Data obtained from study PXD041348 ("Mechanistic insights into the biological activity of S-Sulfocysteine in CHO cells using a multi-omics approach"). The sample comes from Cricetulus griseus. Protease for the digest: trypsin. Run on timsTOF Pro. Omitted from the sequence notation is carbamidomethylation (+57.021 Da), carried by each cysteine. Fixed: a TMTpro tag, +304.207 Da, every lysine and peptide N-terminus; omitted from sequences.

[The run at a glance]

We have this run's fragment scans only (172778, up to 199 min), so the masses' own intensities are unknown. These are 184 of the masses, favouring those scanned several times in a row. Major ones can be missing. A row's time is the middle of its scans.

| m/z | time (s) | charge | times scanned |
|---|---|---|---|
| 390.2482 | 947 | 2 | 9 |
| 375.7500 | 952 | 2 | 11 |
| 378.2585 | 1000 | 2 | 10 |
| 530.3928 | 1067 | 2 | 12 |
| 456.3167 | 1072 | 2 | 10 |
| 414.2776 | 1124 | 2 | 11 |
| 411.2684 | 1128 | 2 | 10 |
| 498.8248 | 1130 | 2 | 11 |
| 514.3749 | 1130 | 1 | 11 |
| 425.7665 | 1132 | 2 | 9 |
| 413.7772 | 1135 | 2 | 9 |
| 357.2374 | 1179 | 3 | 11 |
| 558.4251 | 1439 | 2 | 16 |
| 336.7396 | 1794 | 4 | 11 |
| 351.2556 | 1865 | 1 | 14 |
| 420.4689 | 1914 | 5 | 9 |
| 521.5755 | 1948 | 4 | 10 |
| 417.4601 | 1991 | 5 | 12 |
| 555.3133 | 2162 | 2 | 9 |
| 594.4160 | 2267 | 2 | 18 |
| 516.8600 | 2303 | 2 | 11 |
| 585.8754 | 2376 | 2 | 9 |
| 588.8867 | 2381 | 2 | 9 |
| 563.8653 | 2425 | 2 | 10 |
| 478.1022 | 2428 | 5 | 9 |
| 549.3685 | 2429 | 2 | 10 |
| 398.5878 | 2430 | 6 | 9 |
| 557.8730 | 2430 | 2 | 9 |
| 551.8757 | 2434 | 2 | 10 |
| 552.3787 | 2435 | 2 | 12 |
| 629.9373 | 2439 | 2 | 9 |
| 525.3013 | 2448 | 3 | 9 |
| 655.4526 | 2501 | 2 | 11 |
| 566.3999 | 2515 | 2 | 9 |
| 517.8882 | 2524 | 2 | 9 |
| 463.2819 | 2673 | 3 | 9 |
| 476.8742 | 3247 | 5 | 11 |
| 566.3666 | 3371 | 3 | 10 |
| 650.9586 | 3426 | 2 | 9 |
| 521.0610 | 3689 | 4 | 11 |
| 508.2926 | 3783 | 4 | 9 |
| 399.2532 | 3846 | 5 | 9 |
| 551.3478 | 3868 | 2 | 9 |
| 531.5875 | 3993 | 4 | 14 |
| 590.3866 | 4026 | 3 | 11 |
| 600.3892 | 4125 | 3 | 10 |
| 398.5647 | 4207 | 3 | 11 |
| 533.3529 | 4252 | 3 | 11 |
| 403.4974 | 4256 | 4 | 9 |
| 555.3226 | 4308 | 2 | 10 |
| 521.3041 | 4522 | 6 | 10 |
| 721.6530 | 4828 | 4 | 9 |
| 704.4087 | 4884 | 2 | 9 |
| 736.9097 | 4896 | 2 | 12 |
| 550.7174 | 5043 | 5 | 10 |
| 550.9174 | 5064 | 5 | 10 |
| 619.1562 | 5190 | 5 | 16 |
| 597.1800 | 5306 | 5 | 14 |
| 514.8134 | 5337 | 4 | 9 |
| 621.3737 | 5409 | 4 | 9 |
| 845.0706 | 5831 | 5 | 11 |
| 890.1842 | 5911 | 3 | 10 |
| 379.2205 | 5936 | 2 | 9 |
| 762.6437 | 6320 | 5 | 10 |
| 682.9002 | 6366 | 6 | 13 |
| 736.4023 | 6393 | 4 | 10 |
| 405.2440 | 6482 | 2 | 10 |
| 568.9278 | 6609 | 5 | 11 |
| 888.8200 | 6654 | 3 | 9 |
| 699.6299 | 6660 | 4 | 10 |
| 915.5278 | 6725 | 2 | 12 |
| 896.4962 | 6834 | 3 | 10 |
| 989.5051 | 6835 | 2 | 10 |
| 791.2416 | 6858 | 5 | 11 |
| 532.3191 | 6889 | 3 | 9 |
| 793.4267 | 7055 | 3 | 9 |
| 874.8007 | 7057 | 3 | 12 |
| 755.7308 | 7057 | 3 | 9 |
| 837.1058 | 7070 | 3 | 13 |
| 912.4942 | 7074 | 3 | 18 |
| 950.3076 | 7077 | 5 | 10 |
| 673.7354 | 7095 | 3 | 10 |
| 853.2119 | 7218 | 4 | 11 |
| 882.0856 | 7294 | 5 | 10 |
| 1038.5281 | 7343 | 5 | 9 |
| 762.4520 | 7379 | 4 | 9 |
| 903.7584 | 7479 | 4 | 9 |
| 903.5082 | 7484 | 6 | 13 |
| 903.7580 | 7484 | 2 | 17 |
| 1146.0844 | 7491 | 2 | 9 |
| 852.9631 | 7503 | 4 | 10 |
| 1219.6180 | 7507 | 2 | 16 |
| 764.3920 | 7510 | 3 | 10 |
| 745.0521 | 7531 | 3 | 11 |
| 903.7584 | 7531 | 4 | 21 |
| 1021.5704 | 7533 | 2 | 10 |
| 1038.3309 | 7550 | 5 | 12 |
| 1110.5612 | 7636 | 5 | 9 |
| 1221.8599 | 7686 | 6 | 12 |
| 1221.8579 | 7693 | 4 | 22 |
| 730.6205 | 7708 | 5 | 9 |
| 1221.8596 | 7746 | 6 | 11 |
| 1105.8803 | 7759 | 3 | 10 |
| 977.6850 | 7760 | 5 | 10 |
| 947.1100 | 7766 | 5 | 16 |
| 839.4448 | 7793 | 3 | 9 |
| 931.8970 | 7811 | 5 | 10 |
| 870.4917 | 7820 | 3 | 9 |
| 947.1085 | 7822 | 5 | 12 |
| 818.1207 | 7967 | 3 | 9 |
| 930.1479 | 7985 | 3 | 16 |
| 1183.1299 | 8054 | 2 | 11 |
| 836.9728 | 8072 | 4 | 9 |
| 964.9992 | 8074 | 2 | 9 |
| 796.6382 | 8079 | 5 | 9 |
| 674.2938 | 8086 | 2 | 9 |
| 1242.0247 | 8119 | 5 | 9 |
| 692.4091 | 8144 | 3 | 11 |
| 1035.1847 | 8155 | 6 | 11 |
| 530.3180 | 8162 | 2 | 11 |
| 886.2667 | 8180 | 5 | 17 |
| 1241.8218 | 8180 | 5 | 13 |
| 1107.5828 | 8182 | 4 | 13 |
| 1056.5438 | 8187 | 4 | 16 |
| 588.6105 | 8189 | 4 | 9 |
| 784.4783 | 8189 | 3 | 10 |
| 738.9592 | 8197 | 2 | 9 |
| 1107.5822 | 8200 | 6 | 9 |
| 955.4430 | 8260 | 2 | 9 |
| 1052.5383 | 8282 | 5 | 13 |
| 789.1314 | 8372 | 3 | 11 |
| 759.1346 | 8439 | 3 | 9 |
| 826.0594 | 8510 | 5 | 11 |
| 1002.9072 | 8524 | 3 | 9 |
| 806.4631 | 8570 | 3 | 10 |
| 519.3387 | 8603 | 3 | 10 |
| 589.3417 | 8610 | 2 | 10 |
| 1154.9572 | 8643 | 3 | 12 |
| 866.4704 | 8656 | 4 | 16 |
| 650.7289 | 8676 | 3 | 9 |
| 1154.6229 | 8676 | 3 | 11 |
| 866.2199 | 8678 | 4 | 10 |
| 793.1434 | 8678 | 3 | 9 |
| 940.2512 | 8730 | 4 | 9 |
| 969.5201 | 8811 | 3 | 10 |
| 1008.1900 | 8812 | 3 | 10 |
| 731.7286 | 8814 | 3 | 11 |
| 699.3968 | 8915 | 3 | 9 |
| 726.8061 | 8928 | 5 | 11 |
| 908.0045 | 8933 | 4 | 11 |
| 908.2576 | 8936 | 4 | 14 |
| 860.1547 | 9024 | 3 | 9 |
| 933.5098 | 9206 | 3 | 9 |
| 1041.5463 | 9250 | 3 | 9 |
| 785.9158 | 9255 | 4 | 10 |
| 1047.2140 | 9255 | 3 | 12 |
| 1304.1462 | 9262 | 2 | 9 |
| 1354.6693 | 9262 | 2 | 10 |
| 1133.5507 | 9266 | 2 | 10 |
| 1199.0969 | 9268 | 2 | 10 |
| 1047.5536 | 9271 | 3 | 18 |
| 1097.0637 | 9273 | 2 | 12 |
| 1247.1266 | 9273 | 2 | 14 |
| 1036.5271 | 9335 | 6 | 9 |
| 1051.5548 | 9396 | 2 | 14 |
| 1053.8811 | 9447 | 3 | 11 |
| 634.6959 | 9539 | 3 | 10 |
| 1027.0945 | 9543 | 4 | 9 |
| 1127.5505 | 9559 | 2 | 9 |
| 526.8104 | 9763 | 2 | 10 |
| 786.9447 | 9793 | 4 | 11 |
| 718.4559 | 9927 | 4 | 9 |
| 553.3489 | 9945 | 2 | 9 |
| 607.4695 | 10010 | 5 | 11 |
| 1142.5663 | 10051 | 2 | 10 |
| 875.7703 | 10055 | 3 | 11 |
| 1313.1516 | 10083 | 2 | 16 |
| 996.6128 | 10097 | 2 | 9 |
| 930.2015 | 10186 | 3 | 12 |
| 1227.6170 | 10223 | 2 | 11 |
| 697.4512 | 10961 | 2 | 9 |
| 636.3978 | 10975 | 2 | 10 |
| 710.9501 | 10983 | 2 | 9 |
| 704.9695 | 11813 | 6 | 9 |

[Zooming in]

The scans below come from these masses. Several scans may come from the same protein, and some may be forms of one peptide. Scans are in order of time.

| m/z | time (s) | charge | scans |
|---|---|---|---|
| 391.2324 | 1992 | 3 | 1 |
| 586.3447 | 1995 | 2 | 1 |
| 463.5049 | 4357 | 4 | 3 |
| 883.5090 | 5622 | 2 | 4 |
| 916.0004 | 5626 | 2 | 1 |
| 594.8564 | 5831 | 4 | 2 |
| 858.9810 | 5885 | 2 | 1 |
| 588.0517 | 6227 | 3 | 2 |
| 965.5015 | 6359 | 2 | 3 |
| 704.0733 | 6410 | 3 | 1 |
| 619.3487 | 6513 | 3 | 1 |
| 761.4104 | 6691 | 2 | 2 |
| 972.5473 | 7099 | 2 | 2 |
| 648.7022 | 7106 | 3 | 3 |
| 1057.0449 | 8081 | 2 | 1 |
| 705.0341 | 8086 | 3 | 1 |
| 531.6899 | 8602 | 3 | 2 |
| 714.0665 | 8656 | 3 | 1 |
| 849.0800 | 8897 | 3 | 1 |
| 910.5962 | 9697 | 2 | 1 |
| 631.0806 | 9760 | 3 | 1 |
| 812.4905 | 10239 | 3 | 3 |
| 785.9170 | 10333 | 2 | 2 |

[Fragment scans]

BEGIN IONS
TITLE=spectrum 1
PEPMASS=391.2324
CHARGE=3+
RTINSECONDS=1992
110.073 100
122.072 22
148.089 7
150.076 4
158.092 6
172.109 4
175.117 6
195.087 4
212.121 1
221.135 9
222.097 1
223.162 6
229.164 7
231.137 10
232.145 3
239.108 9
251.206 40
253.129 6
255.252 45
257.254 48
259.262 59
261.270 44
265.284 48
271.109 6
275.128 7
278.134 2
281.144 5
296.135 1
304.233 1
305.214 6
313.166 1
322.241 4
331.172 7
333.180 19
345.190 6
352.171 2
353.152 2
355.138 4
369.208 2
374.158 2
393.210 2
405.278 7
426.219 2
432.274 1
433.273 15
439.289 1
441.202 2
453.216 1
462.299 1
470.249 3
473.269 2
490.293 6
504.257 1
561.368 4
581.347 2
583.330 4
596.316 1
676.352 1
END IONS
Hits:
1) QGVLTHGR (0.98)
Ions assigned:
110.073 → immonium H
158.092 → y1-NH3
175.117 → y1
232.145 → y2
296.135 → int. THG
305.214 → whole tag
352.171 → y3-NH3
405.278 → a1
433.273 → b1
453.216 → y4-NH3
462.299 → a2
470.249 → y4
473.269 → b2-NH3
490.293 → b2
561.368 → a3
583.330 → y5

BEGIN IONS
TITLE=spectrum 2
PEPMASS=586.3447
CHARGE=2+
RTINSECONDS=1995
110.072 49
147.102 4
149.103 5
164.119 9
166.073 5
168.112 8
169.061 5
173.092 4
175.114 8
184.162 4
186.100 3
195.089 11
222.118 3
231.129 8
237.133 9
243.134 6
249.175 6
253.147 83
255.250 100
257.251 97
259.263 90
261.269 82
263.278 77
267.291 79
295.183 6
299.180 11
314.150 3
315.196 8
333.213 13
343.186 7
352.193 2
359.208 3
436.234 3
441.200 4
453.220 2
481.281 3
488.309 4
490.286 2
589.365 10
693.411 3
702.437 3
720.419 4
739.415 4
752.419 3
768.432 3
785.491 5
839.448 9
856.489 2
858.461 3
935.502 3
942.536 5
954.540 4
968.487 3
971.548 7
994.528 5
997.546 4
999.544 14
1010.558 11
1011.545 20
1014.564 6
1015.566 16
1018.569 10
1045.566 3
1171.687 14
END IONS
Hits:
1) QGVLTHGR (0.90)
Ions assigned:
110.072 → immonium H
453.220 → y4-NH3
490.286 → b2
589.365 → b3
702.437 → b4
739.415 → y7
785.491 → b5-H2O
1171.687 → prec

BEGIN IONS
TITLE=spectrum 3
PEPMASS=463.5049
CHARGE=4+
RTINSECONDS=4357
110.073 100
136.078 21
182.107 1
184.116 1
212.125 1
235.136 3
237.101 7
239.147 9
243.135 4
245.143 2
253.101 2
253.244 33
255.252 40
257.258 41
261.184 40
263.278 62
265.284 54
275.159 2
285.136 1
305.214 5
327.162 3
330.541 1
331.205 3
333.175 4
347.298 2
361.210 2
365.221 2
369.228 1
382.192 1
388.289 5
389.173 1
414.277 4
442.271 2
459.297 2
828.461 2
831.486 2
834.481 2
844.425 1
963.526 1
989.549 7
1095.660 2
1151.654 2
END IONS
Hits: no peptide assigned

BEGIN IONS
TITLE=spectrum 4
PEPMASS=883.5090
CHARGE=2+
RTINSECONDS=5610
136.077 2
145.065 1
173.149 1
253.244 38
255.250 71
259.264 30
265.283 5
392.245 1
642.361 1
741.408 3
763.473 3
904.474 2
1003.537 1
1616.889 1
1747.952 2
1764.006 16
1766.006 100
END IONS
Hits: none found

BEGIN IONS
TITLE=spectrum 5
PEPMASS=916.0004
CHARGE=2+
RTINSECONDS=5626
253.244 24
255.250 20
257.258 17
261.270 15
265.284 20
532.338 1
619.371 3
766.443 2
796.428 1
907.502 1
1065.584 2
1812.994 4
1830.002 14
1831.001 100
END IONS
Hits:
1) NISFPATGCQK (0.90)
Ions assigned:
532.338 → b2
619.371 → b3
766.443 → b4
796.428 → y4
907.502 → prec-NH3(2+)
1065.584 → y7
1831.001 → prec

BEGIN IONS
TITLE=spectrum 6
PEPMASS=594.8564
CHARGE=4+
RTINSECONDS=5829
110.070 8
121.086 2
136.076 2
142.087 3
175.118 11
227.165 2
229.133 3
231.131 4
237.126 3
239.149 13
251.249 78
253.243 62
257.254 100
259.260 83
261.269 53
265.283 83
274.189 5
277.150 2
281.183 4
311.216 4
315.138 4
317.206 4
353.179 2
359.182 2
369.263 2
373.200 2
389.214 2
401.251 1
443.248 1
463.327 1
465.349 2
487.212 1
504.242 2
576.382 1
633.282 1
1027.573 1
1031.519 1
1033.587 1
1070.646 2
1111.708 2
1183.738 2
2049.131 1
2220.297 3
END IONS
Hits:
1) KLFNLSKEDDVR (0.90)
Ions assigned:
175.118 → y1
274.189 → y2
369.263 → b1(2+)
389.214 → y3
487.212 → y4-NH3
504.242 → y4
633.282 → y5
1111.708 → b4

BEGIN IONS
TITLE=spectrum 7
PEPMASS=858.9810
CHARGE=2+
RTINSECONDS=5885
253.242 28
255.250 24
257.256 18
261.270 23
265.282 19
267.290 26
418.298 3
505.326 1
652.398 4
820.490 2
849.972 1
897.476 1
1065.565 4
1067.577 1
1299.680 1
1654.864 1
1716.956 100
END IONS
Relative to scan 5, the neutral mass is about 114.04 Da lighter. Shared peaks include that scan's y7. Moved by the same mass: that scan's b2 to 418.298 (b1 here), b3 to 505.326 (b2 here), b4 to 652.398 (b3 here).
Hits:
1) ISFPATGCQK (0.85)
2) other (0.15)
Ions assigned:
418.298 → b1
505.326 → b2
652.398 → b3
820.490 → b5
849.972 → prec-H2O(2+)
897.476 → y5
1065.565 → y7
1299.680 → y9
1716.956 → prec

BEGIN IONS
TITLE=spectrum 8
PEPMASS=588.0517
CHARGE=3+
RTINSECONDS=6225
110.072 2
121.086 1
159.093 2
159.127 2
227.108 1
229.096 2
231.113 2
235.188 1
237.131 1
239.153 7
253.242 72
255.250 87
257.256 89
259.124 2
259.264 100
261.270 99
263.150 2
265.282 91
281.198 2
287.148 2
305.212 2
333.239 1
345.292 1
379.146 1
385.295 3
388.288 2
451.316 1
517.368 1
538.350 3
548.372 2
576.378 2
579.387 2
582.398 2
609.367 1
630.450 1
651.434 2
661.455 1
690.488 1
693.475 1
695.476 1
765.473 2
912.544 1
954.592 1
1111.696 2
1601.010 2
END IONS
Hits:
1) KLFNLSK (0.90)
Ions assigned:
305.212 → whole tag
451.316 → y1
538.350 → y2
651.434 → y3
765.473 → y4
912.544 → y5
1111.696 → b4

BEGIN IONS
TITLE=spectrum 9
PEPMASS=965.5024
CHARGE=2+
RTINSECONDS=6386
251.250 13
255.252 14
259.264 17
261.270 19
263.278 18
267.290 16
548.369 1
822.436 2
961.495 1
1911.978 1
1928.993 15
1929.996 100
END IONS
Hits:
1) TGTSYFFGGCPK (0.85)
2) other (0.15)
Ions assigned:
548.369 → y2
822.436 → y5
961.495 → b6
1929.996 → prec

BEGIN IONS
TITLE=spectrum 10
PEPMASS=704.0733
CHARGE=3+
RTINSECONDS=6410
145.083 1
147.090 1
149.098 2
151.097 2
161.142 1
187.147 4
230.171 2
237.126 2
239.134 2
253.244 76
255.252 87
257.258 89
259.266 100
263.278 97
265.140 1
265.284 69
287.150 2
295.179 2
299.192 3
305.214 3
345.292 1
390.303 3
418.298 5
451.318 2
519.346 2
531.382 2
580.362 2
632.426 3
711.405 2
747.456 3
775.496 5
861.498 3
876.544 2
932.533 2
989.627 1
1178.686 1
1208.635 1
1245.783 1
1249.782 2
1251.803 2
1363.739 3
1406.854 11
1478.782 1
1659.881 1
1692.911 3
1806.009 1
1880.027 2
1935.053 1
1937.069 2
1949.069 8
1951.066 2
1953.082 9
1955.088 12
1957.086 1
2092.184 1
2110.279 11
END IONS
Hits: unassigned

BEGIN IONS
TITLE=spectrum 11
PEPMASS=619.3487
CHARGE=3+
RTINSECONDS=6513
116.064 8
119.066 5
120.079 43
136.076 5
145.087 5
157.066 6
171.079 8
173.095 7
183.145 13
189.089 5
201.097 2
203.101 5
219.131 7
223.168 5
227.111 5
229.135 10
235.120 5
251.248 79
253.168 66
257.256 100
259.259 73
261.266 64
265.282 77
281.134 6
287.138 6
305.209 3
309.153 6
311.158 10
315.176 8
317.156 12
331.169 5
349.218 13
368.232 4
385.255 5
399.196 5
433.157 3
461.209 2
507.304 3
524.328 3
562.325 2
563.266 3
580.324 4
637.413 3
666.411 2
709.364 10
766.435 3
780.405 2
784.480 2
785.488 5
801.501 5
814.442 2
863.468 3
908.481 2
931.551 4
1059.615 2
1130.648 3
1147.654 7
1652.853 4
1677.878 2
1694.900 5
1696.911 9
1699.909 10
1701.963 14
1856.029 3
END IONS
Hits:
1) TSSEAQFFLRPLR (0.90)
Ions assigned:
120.079 → immonium F
368.232 → y3-NH3
385.255 → y3
524.328 → y4-NH3
580.324 → b3
637.413 → y5-NH3
709.364 → b4
780.405 → b5
784.480 → y6-NH3
801.501 → y6
931.551 → y7-NH3
1059.615 → y8-NH3
1130.648 → y9-NH3
1147.654 → y9
1856.029 → prec

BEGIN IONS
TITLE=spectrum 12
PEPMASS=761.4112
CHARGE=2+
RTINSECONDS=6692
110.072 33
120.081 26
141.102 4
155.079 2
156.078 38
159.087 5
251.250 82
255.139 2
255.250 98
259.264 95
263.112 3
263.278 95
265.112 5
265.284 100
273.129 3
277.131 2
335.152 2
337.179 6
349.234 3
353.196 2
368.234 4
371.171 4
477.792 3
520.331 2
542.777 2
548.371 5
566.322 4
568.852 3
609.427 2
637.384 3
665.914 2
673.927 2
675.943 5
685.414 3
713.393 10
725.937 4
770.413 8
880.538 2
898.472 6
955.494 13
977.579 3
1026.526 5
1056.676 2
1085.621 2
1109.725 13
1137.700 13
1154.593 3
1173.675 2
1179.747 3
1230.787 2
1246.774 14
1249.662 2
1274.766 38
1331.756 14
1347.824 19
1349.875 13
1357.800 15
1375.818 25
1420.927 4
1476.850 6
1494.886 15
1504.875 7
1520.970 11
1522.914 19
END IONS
Hits:
1) GFGFGQGAGALVH (0.85)
2) other (0.15)
Ions assigned:
110.072 → immonium H
120.081 → immonium F
156.078 → y1
368.234 → y3
566.322 → b3
713.393 → b4
770.413 → b5
898.472 → b6
955.494 → b7
1026.526 → b8
1154.593 → b10
1249.662 → b11-H2O

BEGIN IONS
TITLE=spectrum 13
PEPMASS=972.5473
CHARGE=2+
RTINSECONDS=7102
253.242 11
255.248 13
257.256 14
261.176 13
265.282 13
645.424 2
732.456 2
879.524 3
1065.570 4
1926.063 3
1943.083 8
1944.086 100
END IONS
Against scan 5, this peptide measures about 113.09 Da heavier. The peaks in common include that scan's y7. Shifted by that mass: scan 5's b2 to 645.424 (b3 here), b3 to 732.456 (b4 here), b4 to 879.524 (b5 here).
Hits:
1) LNISFPATGCQK (0.90)
Ions assigned:
645.424 → b3
732.456 → b4
879.524 → b5
1065.570 → y7
1944.086 → prec

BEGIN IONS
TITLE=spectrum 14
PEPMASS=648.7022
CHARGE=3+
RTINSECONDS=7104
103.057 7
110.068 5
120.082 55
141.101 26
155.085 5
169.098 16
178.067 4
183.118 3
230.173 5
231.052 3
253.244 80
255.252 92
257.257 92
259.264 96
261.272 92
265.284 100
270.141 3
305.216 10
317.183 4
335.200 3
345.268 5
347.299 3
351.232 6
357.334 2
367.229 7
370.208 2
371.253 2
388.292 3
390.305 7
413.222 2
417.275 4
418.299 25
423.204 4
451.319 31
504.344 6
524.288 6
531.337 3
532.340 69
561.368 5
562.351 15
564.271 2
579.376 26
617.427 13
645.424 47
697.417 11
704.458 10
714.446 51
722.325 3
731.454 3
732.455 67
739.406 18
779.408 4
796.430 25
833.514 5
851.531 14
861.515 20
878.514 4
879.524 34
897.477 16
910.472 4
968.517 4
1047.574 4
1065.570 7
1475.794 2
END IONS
The same neutral mass as scan 13, in a different charge state and at about the same time. The peaks in common include that scan's b3, b4, b5 and y7.
Hits:
1) LNISFPATGCQK (0.99)
Ions assigned:
120.082 → immonium F
141.101 → int. PA-CO
169.098 → int. PA
305.216 → whole tag
370.208 → y3(2+)
390.305 → a1
418.299 → b1
451.319 → y1
504.344 → a2
532.340 → b2
561.368 → y2-H2O
562.351 → y2-NH3
579.376 → y2
617.427 → a3
645.424 → b3
704.458 → a4
714.446 → b4-H2O
732.455 → b4
739.406 → y3
779.408 → y4-NH3
796.430 → y4
851.531 → a5
861.515 → b5-H2O
879.524 → b5
897.477 → y5
968.517 → y6
1065.570 → y7

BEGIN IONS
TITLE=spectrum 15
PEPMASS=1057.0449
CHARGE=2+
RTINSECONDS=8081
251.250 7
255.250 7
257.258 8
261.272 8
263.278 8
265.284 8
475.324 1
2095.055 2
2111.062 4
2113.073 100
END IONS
Hits:
1) AVATQGAFNSWDWVTR (0.60)
2) other (0.40)
Ions assigned:
475.324 → b2
2113.073 → prec

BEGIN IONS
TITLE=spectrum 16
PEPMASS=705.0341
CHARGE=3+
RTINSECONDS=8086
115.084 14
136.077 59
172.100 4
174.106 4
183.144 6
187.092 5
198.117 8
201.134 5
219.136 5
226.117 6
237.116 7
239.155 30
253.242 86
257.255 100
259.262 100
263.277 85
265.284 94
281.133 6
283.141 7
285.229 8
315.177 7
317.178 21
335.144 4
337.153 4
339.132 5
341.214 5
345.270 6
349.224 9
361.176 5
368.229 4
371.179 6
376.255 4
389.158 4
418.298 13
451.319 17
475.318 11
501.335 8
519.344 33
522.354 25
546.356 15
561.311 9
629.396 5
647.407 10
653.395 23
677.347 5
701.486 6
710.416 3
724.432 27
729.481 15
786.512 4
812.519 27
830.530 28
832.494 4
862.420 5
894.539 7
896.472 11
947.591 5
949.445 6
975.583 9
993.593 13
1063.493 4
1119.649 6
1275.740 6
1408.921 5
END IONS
Hits:
1) AVATQGAFNSWDWVTR (0.90)
Ions assigned:
376.255 → b1
475.318 → b2
546.356 → b3
561.311 → y4
629.396 → b4-H2O
647.407 → b4
832.494 → b6
862.420 → y6
949.445 → y7
1063.493 → y8

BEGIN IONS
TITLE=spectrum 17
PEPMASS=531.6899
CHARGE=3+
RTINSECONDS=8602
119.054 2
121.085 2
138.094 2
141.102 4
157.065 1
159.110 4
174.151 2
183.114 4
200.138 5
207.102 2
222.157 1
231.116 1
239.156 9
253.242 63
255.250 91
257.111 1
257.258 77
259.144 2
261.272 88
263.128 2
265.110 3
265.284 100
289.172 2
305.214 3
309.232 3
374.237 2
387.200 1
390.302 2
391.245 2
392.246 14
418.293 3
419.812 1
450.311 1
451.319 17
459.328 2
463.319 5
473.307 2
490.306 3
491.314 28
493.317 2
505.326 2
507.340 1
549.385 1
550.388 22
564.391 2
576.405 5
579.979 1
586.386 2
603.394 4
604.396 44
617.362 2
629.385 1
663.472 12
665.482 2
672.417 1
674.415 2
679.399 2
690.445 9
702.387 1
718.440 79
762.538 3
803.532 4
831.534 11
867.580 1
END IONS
Hits:
1) SVLNLVIVK (0.99)
Ions assigned:
305.214 → whole tag
392.246 → b1
451.319 → y1
463.319 → a2
473.307 → b2-H2O
491.314 → b2
550.388 → y2
576.405 → a3
586.386 → b3-H2O
604.396 → b3
663.472 → y3
690.445 → a4
718.440 → b4
762.538 → y4

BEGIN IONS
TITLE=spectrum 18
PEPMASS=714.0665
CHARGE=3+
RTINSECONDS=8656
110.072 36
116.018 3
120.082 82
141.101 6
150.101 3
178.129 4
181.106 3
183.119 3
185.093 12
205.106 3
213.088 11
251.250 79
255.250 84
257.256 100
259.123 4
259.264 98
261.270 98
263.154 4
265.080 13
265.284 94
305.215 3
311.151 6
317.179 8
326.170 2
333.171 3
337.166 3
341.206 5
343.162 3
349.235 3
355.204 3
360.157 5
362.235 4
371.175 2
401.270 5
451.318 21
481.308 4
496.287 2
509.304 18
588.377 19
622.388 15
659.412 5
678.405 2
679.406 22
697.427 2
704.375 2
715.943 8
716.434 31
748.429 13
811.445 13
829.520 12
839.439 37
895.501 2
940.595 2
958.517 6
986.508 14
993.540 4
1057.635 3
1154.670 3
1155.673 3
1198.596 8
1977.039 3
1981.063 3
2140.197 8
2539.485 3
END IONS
Hits:
1) GFLGCFPDIIGAHK (0.99)
Ions assigned:
110.072 → immonium H
120.082 → immonium F
305.215 → whole tag
326.170 → int. PDI
360.157 → int. FPD
362.235 → b1
451.318 → y1
481.308 → a2
509.304 → b2
588.377 → y2
622.388 → b3
659.412 → y3
679.406 → b4
716.434 → y4
811.445 → a5
829.520 → y5
839.439 → b5
958.517 → a6
986.508 → b6
1057.635 → y7
1154.670 → y8
1155.673 → y8 M+1
1198.596 → b8

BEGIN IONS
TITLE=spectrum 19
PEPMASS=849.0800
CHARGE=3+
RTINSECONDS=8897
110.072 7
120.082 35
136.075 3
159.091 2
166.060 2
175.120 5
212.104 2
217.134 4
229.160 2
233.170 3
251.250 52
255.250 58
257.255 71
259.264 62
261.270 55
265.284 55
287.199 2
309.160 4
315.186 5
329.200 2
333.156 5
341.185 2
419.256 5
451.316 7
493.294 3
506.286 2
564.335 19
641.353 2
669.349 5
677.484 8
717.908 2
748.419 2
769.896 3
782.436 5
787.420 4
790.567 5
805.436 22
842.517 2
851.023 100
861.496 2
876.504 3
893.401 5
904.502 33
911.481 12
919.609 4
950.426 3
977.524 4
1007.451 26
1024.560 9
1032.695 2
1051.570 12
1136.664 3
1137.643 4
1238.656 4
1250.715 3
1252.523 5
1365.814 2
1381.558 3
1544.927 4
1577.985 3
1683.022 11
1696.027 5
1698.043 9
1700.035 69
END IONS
Hits:
1) TSAPSGVFLENMGGPFCQWR (0.99)
Ions assigned:
120.082 → immonium F
159.091 → immonium W
175.120 → y1
212.104 → int. GGP
493.294 → b2
564.335 → b3
748.419 → b5
787.420 → b6-H2O
805.436 → b6
876.504 → a7
893.401 → y6
904.502 → b7
950.426 → y7
1007.451 → y8
1051.570 → b8
1252.523 → y10
1381.558 → y11

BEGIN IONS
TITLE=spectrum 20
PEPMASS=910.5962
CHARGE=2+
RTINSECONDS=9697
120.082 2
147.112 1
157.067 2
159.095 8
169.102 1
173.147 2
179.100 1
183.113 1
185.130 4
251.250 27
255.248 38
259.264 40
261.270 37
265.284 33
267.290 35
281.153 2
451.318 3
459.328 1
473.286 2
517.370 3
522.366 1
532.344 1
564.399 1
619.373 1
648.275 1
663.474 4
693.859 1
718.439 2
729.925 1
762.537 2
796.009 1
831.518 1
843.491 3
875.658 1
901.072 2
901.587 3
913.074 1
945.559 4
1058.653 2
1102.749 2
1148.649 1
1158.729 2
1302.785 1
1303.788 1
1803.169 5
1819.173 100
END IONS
Compared with scan 17, the neutral mass is about 227.13 Da heavier. The peaks in common include scan 17's y1, y3 and y4. Moved by the same mass: that scan's b1 to 619.373 (b3 here), b2 to 718.439 (b4 here), b3 to 831.518 (b5 here), b4 to 945.559 (b6 here).
Hits:
1) NLSVLNLVIVK (0.90)
Ions assigned:
451.318 → y1
532.344 → b2
619.373 → b3
663.474 → y3
718.439 → b4
762.537 → y4
831.518 → b5
901.587 → prec-H2O(2+)
945.559 → b6
1058.653 → b7
1102.749 → y7

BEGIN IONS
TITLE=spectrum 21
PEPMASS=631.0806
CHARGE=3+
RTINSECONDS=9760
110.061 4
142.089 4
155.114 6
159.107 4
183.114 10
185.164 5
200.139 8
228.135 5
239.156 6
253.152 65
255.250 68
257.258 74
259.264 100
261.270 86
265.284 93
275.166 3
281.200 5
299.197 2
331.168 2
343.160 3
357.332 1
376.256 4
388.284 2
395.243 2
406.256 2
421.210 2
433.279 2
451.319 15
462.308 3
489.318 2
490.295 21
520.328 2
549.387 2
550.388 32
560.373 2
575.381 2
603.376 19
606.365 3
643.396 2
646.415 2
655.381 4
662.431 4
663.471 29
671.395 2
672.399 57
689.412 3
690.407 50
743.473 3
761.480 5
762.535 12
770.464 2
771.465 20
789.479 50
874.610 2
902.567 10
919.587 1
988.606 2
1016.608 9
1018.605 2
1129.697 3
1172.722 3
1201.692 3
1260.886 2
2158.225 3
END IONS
Compared with scan 20, this peptide measures about 71.04 Da heavier. Shared peaks include that scan's y1, y3 and y4. Shifted by that mass: that scan's b2 to 603.376 (b3 here), b3 to 690.407 (b4 here), b4 to 789.479 (b5 here), b5 to 902.567 (b6 here), b6 to 1016.608 (b7 here).
Hits:
1) ANLSVLNLVIVK (0.99)
Ions assigned:
376.256 → b1
451.319 → y1
462.308 → a2
490.295 → b2
550.388 → y2
575.381 → a3
603.376 → b3
663.471 → y3
672.399 → b4-H2O
690.407 → b4
761.480 → a5
762.535 → y4
771.465 → b5-H2O
789.479 → b5
902.567 → b6
988.606 → a7
1016.608 → b7
1129.697 → b8

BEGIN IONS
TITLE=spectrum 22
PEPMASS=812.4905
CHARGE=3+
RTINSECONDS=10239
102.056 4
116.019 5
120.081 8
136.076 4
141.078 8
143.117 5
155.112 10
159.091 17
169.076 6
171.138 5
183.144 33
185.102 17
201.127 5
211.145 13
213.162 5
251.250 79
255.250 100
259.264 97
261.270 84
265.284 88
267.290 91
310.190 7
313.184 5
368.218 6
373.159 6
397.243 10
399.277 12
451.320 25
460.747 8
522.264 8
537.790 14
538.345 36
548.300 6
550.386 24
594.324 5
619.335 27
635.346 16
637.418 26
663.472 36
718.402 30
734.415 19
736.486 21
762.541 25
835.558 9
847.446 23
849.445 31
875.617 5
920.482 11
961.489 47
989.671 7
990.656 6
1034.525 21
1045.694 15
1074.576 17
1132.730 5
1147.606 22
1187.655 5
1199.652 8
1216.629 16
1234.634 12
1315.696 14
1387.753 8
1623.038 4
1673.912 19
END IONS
Compared with scan 21, this peptide measures about 544.23 Da heavier. Shared peaks include scan 21's y1, y2, y3 and y4. Shifted by that mass: that scan's b1 to 920.482 (b6 here), b2 to 1034.525 (b7 here), b3 to 1147.606 (b8 here), b4 to 1234.634 (b9 here), b8 to 1673.912 (b13 here).
Hits:
1) GCIVDANLSVLNLVIVK (0.99)
Ions assigned:
451.320 → y1
522.264 → b2
550.386 → y2
635.346 → b3
663.472 → y3
734.415 → b4
762.541 → y4
849.445 → b5
875.617 → y5
920.482 → b6
989.671 → y6
1034.525 → b7
1147.606 → b8
1216.629 → b9-H2O
1234.634 → b9
1315.696 → b10-H2O
1673.912 → b13

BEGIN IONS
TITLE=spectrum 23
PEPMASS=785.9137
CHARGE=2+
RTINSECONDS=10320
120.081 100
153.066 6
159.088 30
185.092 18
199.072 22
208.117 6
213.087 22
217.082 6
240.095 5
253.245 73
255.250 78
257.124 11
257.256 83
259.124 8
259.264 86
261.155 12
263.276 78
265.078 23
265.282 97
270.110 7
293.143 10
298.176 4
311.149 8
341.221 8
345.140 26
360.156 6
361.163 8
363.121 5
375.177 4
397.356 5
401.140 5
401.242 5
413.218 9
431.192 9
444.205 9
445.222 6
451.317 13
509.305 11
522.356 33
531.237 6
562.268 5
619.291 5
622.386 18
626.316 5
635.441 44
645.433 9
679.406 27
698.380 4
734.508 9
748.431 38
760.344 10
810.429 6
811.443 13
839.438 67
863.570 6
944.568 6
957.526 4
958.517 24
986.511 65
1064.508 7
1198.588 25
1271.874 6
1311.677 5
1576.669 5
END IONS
Against scan 18, this peptide measures about 569.36 Da lighter. The peaks in common include scan 18's b2, b3, b4, b5, b6 and b8.
Hits:
1) GFLGCFPDIIGA (0.99)
Ions assigned:
120.081 → immonium F
360.156 → int. FPD
509.305 → b2
622.386 → b3
679.406 → b4
811.443 → a5
839.438 → b5
958.517 → a6
986.511 → b6
1198.588 → b8
1311.677 → b9

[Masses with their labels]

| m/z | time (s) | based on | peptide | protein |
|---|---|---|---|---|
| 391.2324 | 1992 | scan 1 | QGVLTHGR | Rps6 |
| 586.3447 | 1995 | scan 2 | QGVLTHGR | Rps6 |
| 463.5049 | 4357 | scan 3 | unlabelled | - |
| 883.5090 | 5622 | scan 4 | unlabelled | - |
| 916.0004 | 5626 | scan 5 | NISFPATGCQK | Rps6 |
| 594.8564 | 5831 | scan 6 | KLFNLSKEDDVR | Rps6 |
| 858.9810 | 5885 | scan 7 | ISFPATGCQK | Rps6 |
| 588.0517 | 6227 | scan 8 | KLFNLSK | Rps6 |
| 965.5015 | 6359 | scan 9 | TGTSYFFGGCPK | Contactin associated protein-like 1 (A0A8C2N713) |
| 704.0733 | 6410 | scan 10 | unlabelled | - |
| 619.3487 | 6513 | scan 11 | TSSEAQFFLRPLR | Contactin associated protein-like 1 (A0A8C2N713) |
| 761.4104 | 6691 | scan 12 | GFGFGQGAGALVH | Csrp1 |
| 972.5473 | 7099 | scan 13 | LNISFPATGCQK | Rps6 |
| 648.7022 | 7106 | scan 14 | LNISFPATGCQK | Rps6 |
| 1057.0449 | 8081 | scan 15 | AVATQGAFNSWDWVTR (uncertain) | Contactin associated protein-like 1 (A0A8C2N713), if the peptide is right |
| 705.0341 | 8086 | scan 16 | AVATQGAFNSWDWVTR | Contactin associated protein-like 1 (A0A8C2N713) |
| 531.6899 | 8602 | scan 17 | SVLNLVIVK | Rps6 |
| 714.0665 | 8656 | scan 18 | GFLGCFPDIIGAHK | Sorting nexin-9 (A0A061IJ46) |
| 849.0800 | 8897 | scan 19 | TSAPSGVFLENMGGPFCQWR | Contactin associated protein-like 1 (A0A8C2N713) |
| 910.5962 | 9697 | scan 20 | NLSVLNLVIVK | Rps6 |
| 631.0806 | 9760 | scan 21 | ANLSVLNLVIVK | Rps6 |
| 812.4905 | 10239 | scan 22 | GCIVDANLSVLNLVIVK | Rps6 |
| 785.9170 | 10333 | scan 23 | GFLGCFPDIIGA | Sorting nexin-9 (A0A061IJ46) |

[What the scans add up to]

- Scans 1, 2, 5, 6, 7, 8, 13, 14, 17, 20, 21 and 22: 10 peptides of 40S ribosomal protein S6 (Rps6, A0A9J7JG50). These scans cover residues 3-14, 65-72, 99-115 and 143-154 of its 249 residues.
- Scans 9, 11, 16 and 19: 4 peptides of Contactin associated protein-like 1 (A0A8C2N713). These scans cover residues 93-108, 487-498, 774-786 and 824-843 of its 1401 residues. Scan 15 may belong here too.
- Scans 18 and 23: 2 peptides of Sorting nexin-9 (H671_2g5527, A0A061IJ46). These scans cover residues 512-525 of its 835 residues.